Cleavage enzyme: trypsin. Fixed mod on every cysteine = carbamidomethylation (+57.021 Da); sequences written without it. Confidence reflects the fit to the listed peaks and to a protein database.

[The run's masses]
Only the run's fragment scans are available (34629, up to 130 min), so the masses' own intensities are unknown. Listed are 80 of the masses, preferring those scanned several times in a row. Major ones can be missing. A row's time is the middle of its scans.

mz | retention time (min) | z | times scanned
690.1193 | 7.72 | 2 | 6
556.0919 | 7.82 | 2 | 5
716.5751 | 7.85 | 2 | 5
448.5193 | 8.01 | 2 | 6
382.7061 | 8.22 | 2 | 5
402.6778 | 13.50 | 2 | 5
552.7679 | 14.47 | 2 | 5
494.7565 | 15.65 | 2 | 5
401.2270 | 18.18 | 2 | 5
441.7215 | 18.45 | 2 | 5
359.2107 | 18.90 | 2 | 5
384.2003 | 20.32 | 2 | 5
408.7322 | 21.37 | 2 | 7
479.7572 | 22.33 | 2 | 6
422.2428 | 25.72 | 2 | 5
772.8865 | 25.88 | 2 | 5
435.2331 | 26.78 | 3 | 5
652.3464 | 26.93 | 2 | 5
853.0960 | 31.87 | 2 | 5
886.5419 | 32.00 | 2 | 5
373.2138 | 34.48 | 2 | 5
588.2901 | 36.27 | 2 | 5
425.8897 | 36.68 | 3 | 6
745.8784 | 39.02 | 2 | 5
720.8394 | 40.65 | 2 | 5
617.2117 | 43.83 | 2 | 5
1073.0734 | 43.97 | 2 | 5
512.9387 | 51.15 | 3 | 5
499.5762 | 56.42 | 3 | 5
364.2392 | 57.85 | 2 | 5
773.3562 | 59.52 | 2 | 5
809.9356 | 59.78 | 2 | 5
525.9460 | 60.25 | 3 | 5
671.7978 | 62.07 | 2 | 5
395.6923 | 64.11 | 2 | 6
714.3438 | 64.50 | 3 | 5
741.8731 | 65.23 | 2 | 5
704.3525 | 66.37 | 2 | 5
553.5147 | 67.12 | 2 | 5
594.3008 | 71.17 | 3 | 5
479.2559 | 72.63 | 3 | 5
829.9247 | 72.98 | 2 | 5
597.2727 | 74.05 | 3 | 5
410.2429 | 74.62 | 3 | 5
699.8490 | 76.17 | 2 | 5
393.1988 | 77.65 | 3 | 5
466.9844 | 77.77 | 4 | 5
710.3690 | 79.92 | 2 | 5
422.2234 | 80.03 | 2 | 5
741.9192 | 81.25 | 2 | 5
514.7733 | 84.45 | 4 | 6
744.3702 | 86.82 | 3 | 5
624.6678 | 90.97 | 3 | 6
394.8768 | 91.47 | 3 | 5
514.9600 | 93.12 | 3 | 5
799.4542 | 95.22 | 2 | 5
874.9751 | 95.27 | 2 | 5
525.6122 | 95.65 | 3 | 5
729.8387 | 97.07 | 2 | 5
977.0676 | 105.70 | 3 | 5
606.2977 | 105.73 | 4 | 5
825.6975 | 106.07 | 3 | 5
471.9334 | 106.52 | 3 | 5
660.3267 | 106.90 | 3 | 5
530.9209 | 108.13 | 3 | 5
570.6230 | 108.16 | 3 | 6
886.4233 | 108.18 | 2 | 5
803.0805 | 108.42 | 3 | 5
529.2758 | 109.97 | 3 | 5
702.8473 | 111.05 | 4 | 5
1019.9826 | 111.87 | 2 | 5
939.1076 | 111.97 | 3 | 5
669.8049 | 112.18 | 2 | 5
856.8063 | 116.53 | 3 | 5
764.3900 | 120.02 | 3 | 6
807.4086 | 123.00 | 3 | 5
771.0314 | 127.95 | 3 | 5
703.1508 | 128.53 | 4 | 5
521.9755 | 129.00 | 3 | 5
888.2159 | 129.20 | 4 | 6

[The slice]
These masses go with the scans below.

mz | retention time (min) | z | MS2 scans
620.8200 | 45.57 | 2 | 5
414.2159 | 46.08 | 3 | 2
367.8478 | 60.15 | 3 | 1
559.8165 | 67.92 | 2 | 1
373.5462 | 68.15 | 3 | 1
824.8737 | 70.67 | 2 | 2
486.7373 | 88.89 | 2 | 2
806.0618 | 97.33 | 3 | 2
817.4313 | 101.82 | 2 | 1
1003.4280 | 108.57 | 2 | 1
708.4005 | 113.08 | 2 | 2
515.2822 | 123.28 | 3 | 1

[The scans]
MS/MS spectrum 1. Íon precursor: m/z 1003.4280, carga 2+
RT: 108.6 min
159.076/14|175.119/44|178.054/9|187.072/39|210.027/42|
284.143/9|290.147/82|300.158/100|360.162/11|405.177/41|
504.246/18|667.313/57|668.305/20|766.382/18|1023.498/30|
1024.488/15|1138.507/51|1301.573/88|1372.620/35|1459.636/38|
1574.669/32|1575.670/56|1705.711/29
Best match: unidentified
Part of the spectrum fits: DALMDSAYDEQVYVDDR (2+, m/z 1002.93): y1 175.119, b2 187.072, y2 290.147, b3 300.158, y9 1138.507, y10 1301.573, y12 1459.636, y13 1574.669, y14 1705.711

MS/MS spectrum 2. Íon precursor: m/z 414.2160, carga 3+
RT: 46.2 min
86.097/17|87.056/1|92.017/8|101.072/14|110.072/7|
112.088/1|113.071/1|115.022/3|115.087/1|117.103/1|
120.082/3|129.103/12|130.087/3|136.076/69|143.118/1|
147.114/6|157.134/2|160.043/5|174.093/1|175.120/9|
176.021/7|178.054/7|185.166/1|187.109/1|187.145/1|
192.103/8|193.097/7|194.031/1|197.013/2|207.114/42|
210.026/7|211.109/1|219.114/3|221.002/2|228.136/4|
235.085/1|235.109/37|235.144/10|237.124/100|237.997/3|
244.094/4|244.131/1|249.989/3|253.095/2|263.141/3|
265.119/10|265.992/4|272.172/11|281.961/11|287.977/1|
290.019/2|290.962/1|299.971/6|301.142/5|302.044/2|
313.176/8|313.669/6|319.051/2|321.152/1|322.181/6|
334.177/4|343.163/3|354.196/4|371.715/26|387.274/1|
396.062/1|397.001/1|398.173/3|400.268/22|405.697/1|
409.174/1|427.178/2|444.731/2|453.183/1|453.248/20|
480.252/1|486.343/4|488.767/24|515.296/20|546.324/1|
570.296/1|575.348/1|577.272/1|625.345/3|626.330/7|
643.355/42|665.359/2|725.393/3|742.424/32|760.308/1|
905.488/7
Best match: TYAYVQDKPR [99%]
Identified fragments:
ion	m/z
Imm-Q	101.072
Imm-R-NH3	112.088
Imm-Y	136.076
y1	175.120
internal YA-CO	207.114
internal VQ	228.136
internal YA	235.109
internal YV-CO	235.144
a2	237.124
internal QD	244.094
internal DK	244.131
internal YV	263.141
b2	265.119
y2	272.172
y5-H2O 2+	313.176
y5-NH3 2+	313.669
y5 2+	322.181
internal AYV	334.177
internal VQD	343.163
y6 2+	371.715
internal YAY	398.173
y3	400.268
y7-NH3 2+	444.731
y7 2+	453.248
y8-NH3 2+	480.252
y8 2+	488.767
y4	515.296
y9 2+	570.296
y5-H2O	625.345
y5-NH3	626.330
y5	643.355
y6-NH3	725.393
y6	742.424
y7	905.488

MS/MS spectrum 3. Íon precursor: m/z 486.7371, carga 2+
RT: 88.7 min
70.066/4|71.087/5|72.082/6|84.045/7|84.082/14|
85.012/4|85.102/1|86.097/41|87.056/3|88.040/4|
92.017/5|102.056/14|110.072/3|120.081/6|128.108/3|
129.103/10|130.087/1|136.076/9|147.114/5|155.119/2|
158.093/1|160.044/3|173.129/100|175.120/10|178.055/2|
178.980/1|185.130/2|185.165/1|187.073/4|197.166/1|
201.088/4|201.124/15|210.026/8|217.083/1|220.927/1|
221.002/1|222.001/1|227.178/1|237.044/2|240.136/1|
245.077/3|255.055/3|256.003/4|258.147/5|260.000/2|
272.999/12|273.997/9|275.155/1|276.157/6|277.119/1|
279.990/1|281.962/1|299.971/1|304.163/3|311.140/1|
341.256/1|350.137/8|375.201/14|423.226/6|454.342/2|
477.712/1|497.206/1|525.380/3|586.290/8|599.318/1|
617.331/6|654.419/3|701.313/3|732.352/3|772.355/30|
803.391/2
Best match: SIADYFEK [99%]
Identified fragments:
ion	m/z
Imm-E-H2O	84.045
Imm-K-NH3	84.082
Imm-L/I	86.097
Imm-D	88.040
Imm-E	102.056
Imm-F	120.081
y1-H2O	129.103
y1-NH3	130.087
Imm-Y	136.076
y1	147.114
a2	173.129
internal IA	185.130
internal AD	187.073
b2	201.124
y2-H2O	258.147
y2	276.157
internal FE	277.119
internal YF	311.140
internal ADY	350.137
y3	423.226
internal ADYF	497.206
y4	586.290
y5	701.313
y6	772.355
Looks chimeric with: KVLLAEADELAER (3+, m/z 486.27): y1 175.120, y2 304.163, b3 341.256, y3 375.201, b4 454.342, b5 525.380, y5 617.331, b6 654.419, y6 732.352, y7 803.391

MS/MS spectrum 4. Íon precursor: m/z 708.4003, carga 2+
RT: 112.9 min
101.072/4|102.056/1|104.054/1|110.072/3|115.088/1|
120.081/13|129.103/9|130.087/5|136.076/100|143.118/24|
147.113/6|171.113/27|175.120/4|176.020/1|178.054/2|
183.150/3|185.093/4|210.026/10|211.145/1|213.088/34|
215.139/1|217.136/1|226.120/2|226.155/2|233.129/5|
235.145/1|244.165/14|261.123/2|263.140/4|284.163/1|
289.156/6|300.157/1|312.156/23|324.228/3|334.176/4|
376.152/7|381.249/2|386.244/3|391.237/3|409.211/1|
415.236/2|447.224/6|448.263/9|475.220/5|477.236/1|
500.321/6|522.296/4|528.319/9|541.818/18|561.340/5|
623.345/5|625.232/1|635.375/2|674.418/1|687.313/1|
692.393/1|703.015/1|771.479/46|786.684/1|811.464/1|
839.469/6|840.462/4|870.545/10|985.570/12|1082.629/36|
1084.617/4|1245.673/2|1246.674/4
Best match: AVYPDVPIIGFPK [99%]
Identified fragments:
ion	m/z
Imm-F	120.081
y1-H2O	129.103
y1-NH3	130.087
Imm-Y	136.076
a2	143.118
y1	147.113
b2	171.113
internal PI-CO	183.150
internal PD-CO	185.093
internal PI	211.145
internal PD	213.088
y2-H2O	226.155
internal YP-CO	233.129
internal VY-CO	235.145
y2	244.165
internal YP	261.123
internal VY	263.140
internal PDV	312.156
internal PII	324.228
b3	334.176
internal YPD	376.152
internal PIIG	381.249
y7 2+	386.244
y3	391.237
internal PDVP	409.211
internal IGFP	415.236
y4	448.263
internal VYPD	475.220
internal PDVPI	522.296
internal PIIGF	528.319
y10 2+	541.818
y5	561.340
y11 2+	623.345
internal PDVPII	635.375
y6	674.418
y7	771.479
y8	870.545
y9	985.570
y10	1082.629
y11	1245.673

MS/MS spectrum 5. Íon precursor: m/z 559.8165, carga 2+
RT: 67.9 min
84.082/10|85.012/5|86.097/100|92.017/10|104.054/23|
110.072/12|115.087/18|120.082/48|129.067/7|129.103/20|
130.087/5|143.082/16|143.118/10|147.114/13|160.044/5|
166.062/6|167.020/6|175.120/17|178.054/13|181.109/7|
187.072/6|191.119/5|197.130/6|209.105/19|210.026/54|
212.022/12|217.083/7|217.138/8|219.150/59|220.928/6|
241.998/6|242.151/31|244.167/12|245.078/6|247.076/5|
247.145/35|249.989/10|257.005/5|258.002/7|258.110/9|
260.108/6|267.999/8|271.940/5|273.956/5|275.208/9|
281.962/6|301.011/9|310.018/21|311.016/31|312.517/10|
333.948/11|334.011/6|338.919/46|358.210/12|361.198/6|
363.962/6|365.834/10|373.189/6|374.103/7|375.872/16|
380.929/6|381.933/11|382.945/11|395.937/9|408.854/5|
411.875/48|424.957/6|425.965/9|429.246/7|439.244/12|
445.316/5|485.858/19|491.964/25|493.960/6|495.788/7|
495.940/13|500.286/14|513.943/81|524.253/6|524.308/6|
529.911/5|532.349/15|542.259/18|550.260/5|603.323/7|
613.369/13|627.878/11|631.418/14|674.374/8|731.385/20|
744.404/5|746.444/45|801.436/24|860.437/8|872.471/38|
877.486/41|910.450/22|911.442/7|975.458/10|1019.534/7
Best match: AGLMDVSGLKK [95%]
Identified fragments:
ion	m/z
Imm-K-NH3	84.082
Imm-L/I	86.097
Imm-M	104.054
b2	129.067
y1-H2O	129.103
y1-NH3	130.087
y1	147.114
b3	242.151
y2	275.208
b4	373.189
y8 2+	439.244
y4	445.316
y9 2+	495.788
y5	532.349
y6	631.418
y7	746.444
y8	877.486
Looks chimeric with: VFAGMIAANPK (2+, m/z 559.80): y2 244.167, b2 247.145, y3 358.210, y4 429.246, y5 500.286, y6 613.369, y8 801.436, y9 872.471, y10 1019.534

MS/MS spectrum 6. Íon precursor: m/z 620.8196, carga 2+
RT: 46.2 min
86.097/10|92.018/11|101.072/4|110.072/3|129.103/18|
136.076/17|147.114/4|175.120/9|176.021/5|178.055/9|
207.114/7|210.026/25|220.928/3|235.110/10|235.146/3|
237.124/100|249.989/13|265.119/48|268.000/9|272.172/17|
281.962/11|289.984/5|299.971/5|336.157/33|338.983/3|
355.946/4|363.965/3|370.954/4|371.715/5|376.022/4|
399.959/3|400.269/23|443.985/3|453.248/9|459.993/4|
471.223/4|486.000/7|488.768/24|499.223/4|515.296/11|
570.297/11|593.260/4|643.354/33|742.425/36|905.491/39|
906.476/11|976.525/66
The same neutral mass as scan 2, in a different charge state and at about the same time. Recurring here: that scan's y4, y5, y6, y6 2+, y7, y7 2+, y8 2+ and y9 2+.
Best match: TYAYVQDKPR [99%]
Identified fragments:
ion	m/z
Imm-Q	101.072
Imm-Y	136.076
y1	175.120
internal YA-CO	207.114
internal YA	235.110
a2	237.124
b2	265.119
y2	272.172
b3	336.157
y6 2+	371.715
y3	400.269
y7 2+	453.248
a4	471.223
y8 2+	488.768
b4	499.223
y4	515.296
y9 2+	570.297
y5	643.354
y6	742.425
y7	905.491
y8	976.525

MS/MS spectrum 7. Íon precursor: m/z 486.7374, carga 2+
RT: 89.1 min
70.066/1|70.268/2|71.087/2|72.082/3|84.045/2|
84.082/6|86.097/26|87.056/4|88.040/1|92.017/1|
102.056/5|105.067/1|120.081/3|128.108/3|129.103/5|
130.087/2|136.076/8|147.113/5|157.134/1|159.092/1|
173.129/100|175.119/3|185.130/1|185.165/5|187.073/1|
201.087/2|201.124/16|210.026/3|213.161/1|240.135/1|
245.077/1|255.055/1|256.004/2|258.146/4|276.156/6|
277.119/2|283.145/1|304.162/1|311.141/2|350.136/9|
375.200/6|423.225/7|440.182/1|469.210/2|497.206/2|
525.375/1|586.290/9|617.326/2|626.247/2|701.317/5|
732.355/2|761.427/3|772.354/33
Same precursor as scan 3 and at about the same time. Recurring here: that scan's b2, y1, y2, y3, y4, y5 and y6.
Best match: SIADYFEK [99%]
Identified fragments:
ion	m/z
Imm-E-H2O	84.045
Imm-K-NH3	84.082
Imm-L/I	86.097
Imm-D	88.040
Imm-E	102.056
Imm-F	120.081
y1-H2O	129.103
y1-NH3	130.087
Imm-Y	136.076
y1	147.113
internal IA-CO	157.134
a2	173.129
internal IA	185.130
internal AD	187.073
b2	201.124
y2-H2O	258.146
y2	276.156
internal FE	277.119
internal YF-CO	283.145
internal YF	311.141
internal ADY	350.136
y3	423.225
internal YFE	440.182
internal ADYF	497.206
y4	586.290
y5	701.317
y6	772.354
Looks chimeric with: KVLLAEADELAER (3+, m/z 486.27): y1 175.119, y2 304.162, y3 375.200, b5 525.375, y5 617.326, y6 732.355

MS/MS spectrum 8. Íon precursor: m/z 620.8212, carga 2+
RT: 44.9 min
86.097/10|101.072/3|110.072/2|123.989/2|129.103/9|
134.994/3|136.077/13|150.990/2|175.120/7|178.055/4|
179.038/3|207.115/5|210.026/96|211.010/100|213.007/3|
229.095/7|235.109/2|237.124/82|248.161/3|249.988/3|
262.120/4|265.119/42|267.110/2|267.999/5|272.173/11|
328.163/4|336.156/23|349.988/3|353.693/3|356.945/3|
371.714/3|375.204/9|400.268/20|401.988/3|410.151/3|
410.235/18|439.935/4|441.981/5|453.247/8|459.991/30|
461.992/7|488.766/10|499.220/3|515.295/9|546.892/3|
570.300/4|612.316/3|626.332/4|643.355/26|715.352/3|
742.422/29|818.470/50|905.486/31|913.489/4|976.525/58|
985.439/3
Same neutral mass as scan 2, at another charge. Shared peaks include that scan's y4, y5, y6, y6 2+, y7, y7 2+, y8 2+ and y9 2+.
Best match: TYAYVQDKPR [99%]
Identified fragments:
ion	m/z
Imm-Q	101.072
Imm-Y	136.077
y1	175.120
internal YA-CO	207.115
internal YA	235.109
a2	237.124
b2	265.119
y2	272.173
b3	336.156
y6 2+	371.714
y3	400.268
y7 2+	453.247
y8 2+	488.766
b4	499.220
y4	515.295
y9 2+	570.300
y5-NH3	626.332
y5	643.355
y6	742.422
y7	905.486
y8	976.525

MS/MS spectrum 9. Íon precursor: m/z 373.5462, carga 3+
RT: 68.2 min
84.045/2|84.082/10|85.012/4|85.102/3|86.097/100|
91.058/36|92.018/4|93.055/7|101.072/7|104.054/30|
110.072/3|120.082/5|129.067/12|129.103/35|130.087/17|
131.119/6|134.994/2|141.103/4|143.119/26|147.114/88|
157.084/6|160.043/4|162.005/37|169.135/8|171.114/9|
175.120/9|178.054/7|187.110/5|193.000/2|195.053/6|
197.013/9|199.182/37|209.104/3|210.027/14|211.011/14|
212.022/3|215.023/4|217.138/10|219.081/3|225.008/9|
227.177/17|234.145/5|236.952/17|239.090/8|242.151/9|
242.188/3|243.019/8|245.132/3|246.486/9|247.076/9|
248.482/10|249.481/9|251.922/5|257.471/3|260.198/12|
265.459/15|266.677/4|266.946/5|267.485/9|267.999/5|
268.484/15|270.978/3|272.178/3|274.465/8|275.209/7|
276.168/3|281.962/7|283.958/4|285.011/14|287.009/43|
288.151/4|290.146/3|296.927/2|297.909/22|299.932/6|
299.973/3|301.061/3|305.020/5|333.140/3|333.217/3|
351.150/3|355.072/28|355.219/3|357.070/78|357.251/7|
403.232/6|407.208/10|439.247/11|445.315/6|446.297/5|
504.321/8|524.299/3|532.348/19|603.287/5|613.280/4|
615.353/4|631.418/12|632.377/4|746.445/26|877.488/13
The same neutral mass as scan 5, at another charge and at about the same time. Shared peaks include scan 5's y1, y2, y4, y5, y6, y7, y8 and y8 2+.
Best match: AGLMDVSGLKK [95%]
Identified fragments:
ion	m/z
Imm-K-NH3	84.082
Imm-L/I	86.097
a2	101.072
Imm-M	104.054
b2	129.067
y1-H2O	129.103
y1-NH3	130.087
y1	147.114
b3	242.151
y5 2+	266.677
y2	275.209
y8 2+	439.247
y4	445.315
y10 2+	524.299
y5	532.348
y6	631.418
y7	746.445
y8	877.488

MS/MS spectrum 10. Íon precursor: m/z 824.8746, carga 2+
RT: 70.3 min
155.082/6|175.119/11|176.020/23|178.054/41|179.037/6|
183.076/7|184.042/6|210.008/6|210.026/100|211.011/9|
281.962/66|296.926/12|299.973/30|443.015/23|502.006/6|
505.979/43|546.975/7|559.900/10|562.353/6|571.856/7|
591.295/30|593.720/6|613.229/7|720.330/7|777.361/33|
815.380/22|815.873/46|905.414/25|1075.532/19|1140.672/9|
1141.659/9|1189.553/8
Best match: QADGSNGLQGEGPFDR with an M+1 precursor [90%]
Identified fragments:
ion	m/z
y1	175.119
b2-NH3	183.076
y5	591.295
b7-NH3	613.229
y6	720.330
y7	777.361
parent-H2O 2+	815.380
parent-NH3 2+	815.873
y8	905.414
y10	1075.532
y11	1189.553

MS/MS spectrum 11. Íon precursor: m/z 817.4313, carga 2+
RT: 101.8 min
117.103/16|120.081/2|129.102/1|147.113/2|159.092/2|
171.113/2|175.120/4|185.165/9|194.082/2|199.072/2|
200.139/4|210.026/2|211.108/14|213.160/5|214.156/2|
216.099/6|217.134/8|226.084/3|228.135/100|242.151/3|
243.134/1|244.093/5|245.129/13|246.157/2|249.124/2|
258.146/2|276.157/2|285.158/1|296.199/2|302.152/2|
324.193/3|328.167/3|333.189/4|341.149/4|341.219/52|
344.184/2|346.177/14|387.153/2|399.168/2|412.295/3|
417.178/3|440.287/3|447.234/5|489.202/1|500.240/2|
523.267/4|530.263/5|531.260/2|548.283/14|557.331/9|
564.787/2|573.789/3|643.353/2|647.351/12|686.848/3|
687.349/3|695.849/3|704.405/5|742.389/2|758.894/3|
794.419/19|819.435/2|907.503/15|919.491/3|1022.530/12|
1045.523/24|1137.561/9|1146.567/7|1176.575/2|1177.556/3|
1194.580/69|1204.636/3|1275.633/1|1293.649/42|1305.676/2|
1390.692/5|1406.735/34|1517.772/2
Best match: VQLVGDDLFVTNSAR [99%]
Identified fragments:
ion	m/z
Imm-F	120.081
y1	175.120
internal LV-CO	185.165
a2	200.139
b2-NH3	211.108
internal LV	213.160
internal QL-CO	214.156
internal TN	216.099
b2	228.135
internal QL	242.151
y2	246.157
b3-NH3	324.193
y3	333.189
b3	341.219
internal VGDD	387.153
a4	412.295
b4	440.287
y4	447.234
y5-NH3	531.260
y5	548.283
y6	647.351
y14-H2O 2+	758.894
y7	794.419
y8	907.503
y9	1022.530
y10	1137.561
y11-H2O	1176.575
y11-NH3	1177.556
y11	1194.580
y12-H2O	1275.633
y12	1293.649
y13	1406.735
y14-NH3	1517.772
Looks chimeric with: NEPFTPEDFPAIEK (2+, m/z 817.39): y1 147.113, b2 244.093, y2 276.157, b3 341.149, y5 557.331, y6 704.405, y9 1045.523, y10 1146.567, y12 1390.692

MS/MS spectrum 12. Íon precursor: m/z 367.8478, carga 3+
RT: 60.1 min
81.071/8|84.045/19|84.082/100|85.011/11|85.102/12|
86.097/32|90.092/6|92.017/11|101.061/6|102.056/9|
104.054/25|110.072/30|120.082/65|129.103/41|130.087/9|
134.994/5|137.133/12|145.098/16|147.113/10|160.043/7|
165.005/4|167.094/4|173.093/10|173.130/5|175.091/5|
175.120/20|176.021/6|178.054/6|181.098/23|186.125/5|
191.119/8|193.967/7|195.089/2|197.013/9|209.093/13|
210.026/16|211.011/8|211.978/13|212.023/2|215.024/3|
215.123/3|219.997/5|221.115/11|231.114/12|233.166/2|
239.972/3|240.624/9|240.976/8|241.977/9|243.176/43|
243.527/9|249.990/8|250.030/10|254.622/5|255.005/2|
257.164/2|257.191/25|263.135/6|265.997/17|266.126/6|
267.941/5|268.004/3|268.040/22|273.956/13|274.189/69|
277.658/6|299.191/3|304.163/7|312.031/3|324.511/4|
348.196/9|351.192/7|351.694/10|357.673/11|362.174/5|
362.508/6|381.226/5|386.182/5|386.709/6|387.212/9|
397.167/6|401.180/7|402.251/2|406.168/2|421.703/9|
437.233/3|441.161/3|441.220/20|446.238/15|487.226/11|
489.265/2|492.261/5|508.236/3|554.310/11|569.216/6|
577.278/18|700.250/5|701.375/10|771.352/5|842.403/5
Best match: KMAGHMGDVR [99%]
Identified fragments:
ion	m/z
Imm-K-NH3	84.082
Imm-M	104.054
Imm-H	110.072
y1	175.120
b5-NH3 2+	254.622
y2-NH3	257.164
b5 2+	263.135
internal AGH	266.126
y2	274.189
y6 2+	357.673
parent-NH3 3+	362.174
parent-NH3 3+ 13C	362.508
y7 2+	386.182
internal MAGH	397.167
b8-NH3 2+	406.168
y8 2+	421.703
y4	446.238
y9 2+	487.226
b5-NH3	508.236
y5	577.278
y8	842.403

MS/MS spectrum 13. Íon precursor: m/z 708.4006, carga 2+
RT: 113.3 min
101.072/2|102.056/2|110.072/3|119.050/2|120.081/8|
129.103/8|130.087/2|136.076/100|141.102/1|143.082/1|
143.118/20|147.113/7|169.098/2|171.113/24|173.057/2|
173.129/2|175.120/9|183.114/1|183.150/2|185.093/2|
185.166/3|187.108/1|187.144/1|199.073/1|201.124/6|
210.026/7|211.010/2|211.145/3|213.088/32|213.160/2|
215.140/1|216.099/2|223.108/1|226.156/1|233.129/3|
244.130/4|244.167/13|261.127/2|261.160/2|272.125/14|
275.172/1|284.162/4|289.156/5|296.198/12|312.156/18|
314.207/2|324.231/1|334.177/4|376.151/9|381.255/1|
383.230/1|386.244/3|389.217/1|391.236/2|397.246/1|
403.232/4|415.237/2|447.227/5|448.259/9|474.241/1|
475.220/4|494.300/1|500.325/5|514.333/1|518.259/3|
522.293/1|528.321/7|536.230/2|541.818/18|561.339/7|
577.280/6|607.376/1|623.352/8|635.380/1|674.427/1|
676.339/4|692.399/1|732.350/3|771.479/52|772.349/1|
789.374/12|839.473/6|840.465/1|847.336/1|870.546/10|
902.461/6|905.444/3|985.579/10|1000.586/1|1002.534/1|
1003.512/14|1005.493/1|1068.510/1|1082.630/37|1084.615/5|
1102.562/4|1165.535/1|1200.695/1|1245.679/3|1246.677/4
Same precursor as scan 4 and at about the same time. The peaks in common include that scan's y6, y7, y7 2+, y8, y9, y10, y10 2+ and y11 2+.
Best match: AVYPDVPIIGFPK [99%]
Identified fragments:
ion	m/z
Imm-F	120.081
y1-H2O	129.103
y1-NH3	130.087
Imm-Y	136.076
a2	143.118
y1	147.113
b2	171.113
internal PI-CO	183.150
internal PD-CO	185.093
internal PI	211.145
internal PD	213.088
y2-H2O	226.156
internal YP-CO	233.129
y2	244.167
internal YP	261.127
internal PDV	312.156
internal PII	324.231
b3	334.177
internal YPD	376.151
internal PIIG	381.255
y7 2+	386.244
y3	391.236
internal IGFP	415.237
y4	448.259
internal VYPD	475.220
internal PDVPI	522.293
internal PIIGF	528.321
y10 2+	541.818
y5	561.339
y11 2+	623.352
internal PDVPII	635.380
y6	674.427
y7	771.479
y8	870.546
y9	985.579
y10	1082.630

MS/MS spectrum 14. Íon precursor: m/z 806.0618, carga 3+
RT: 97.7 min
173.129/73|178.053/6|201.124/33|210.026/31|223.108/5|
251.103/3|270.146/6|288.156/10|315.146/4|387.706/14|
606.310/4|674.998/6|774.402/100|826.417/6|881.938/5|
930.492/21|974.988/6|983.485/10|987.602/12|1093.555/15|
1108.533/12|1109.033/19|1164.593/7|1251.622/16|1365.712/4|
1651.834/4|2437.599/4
Best match: TVSYWQGTELSAYGVPASDKEK [90%]
Identified fragments:
ion	m/z
a2	173.129
b2	201.124
internal SY-CO	223.108
internal SY	251.103
b3-H2O	270.146
b3	288.156
internal WQ	315.146
y7 2+	387.706
y5	606.310
y7	774.402
y16 2+	826.417
y17-NH3 2+	881.938
y9	930.492
y18 2+	983.485
y10	1093.555
y20 2+	1108.533
y20 2+ 13C	1109.033
y11	1164.593
y12	1251.622
y16	1651.834

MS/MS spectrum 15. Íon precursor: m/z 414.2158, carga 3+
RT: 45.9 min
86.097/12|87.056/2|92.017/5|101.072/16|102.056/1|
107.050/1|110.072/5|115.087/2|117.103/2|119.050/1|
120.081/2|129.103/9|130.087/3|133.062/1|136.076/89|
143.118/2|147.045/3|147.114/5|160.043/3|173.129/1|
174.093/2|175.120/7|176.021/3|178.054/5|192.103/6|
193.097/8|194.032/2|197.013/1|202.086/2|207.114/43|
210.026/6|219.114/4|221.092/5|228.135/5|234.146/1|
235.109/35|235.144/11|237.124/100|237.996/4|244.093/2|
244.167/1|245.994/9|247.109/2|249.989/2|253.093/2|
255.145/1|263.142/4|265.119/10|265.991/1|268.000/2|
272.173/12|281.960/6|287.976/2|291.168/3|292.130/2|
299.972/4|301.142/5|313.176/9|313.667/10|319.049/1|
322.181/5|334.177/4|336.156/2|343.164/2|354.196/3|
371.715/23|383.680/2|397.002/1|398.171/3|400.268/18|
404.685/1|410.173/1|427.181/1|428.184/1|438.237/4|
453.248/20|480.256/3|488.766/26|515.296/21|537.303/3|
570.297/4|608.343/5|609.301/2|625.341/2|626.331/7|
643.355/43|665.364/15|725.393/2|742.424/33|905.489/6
Same precursor as scan 2 and at about the same time. The peaks in common include scan 2's y5, y5 2+, y6, y6 2+, y7, y7 2+, y8 2+ and y9 2+.
Best match: TYAYVQDKPR [99%]
Identified fragments:
ion	m/z
Imm-Q	101.072
Imm-Y	136.076
y1	175.120
internal YA-CO	207.114
internal VQ	228.135
internal YA	235.109
internal YV-CO	235.144
a2	237.124
internal QD	244.093
b2-H2O	247.109
y2-NH3	255.145
internal YV	263.142
b2	265.119
y2	272.173
y5-H2O 2+	313.176
y5-NH3 2+	313.667
y5 2+	322.181
internal AYV	334.177
b3	336.156
internal VQD	343.164
y6 2+	371.715
internal YAY	398.171
y3	400.268
y7 2+	453.248
y8-NH3 2+	480.256
y8 2+	488.766
y4	515.296
y9 2+	570.297
y5-H2O	625.341
y5-NH3	626.331
y5	643.355
y6-NH3	725.393
y6	742.424
y7	905.489

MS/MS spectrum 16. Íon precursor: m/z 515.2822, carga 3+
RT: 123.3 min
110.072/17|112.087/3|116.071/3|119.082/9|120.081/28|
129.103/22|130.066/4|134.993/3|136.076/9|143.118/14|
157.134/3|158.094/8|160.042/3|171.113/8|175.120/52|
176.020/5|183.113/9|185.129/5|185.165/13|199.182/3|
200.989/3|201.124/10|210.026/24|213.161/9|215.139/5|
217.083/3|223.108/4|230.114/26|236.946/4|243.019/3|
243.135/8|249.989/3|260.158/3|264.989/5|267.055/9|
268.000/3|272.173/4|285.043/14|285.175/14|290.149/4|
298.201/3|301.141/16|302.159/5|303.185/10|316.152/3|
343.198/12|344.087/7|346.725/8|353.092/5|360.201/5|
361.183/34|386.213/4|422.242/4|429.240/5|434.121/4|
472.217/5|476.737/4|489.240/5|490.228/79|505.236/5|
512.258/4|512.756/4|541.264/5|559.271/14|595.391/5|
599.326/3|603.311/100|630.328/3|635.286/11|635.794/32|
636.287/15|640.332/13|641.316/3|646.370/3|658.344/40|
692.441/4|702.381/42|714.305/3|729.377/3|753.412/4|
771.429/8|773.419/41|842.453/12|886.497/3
Best match: TQITDVLAVLEADR [99%]
Identified fragments:
ion	m/z
Imm-R-NH3	112.087
internal AV-CO	143.118
internal LA-CO	157.134
y1-NH3	158.094
internal AV	171.113
y1	175.120
internal LA	185.129
internal VL-CO	185.165
internal VL	213.161
internal IT	215.139
internal TD	217.083
b2	230.114
internal LE	243.135
y2	290.149
y5 2+	302.159
internal TDV	316.152
b3	343.198
y3	361.183
y4-H2O	472.217
y4	490.228
b5-H2O	541.264
b5	559.271
y5	603.311
b6-H2O	640.332
b6-NH3	641.316
b6	658.344
y6	702.381
b7-H2O	753.412
b7	771.429
y7	773.419
b8	842.453
y8	886.497

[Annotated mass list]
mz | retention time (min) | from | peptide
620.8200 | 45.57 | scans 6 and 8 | TYAYVQDKPR
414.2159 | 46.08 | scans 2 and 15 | TYAYVQDKPR
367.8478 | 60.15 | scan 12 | KMAGHMGDVR
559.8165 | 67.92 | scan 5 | AGLMDVSGLKK
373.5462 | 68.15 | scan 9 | AGLMDVSGLKK
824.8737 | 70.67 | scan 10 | QADGSNGLQGEGPFDR with an M+1 precursor
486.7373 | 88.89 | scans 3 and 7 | SIADYFEK
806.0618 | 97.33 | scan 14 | TVSYWQGTELSAYGVPASDKEK
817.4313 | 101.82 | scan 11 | VQLVGDDLFVTNSAR
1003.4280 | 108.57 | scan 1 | unknown
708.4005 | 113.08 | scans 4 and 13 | AVYPDVPIIGFPK
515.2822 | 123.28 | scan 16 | TQITDVLAVLEADR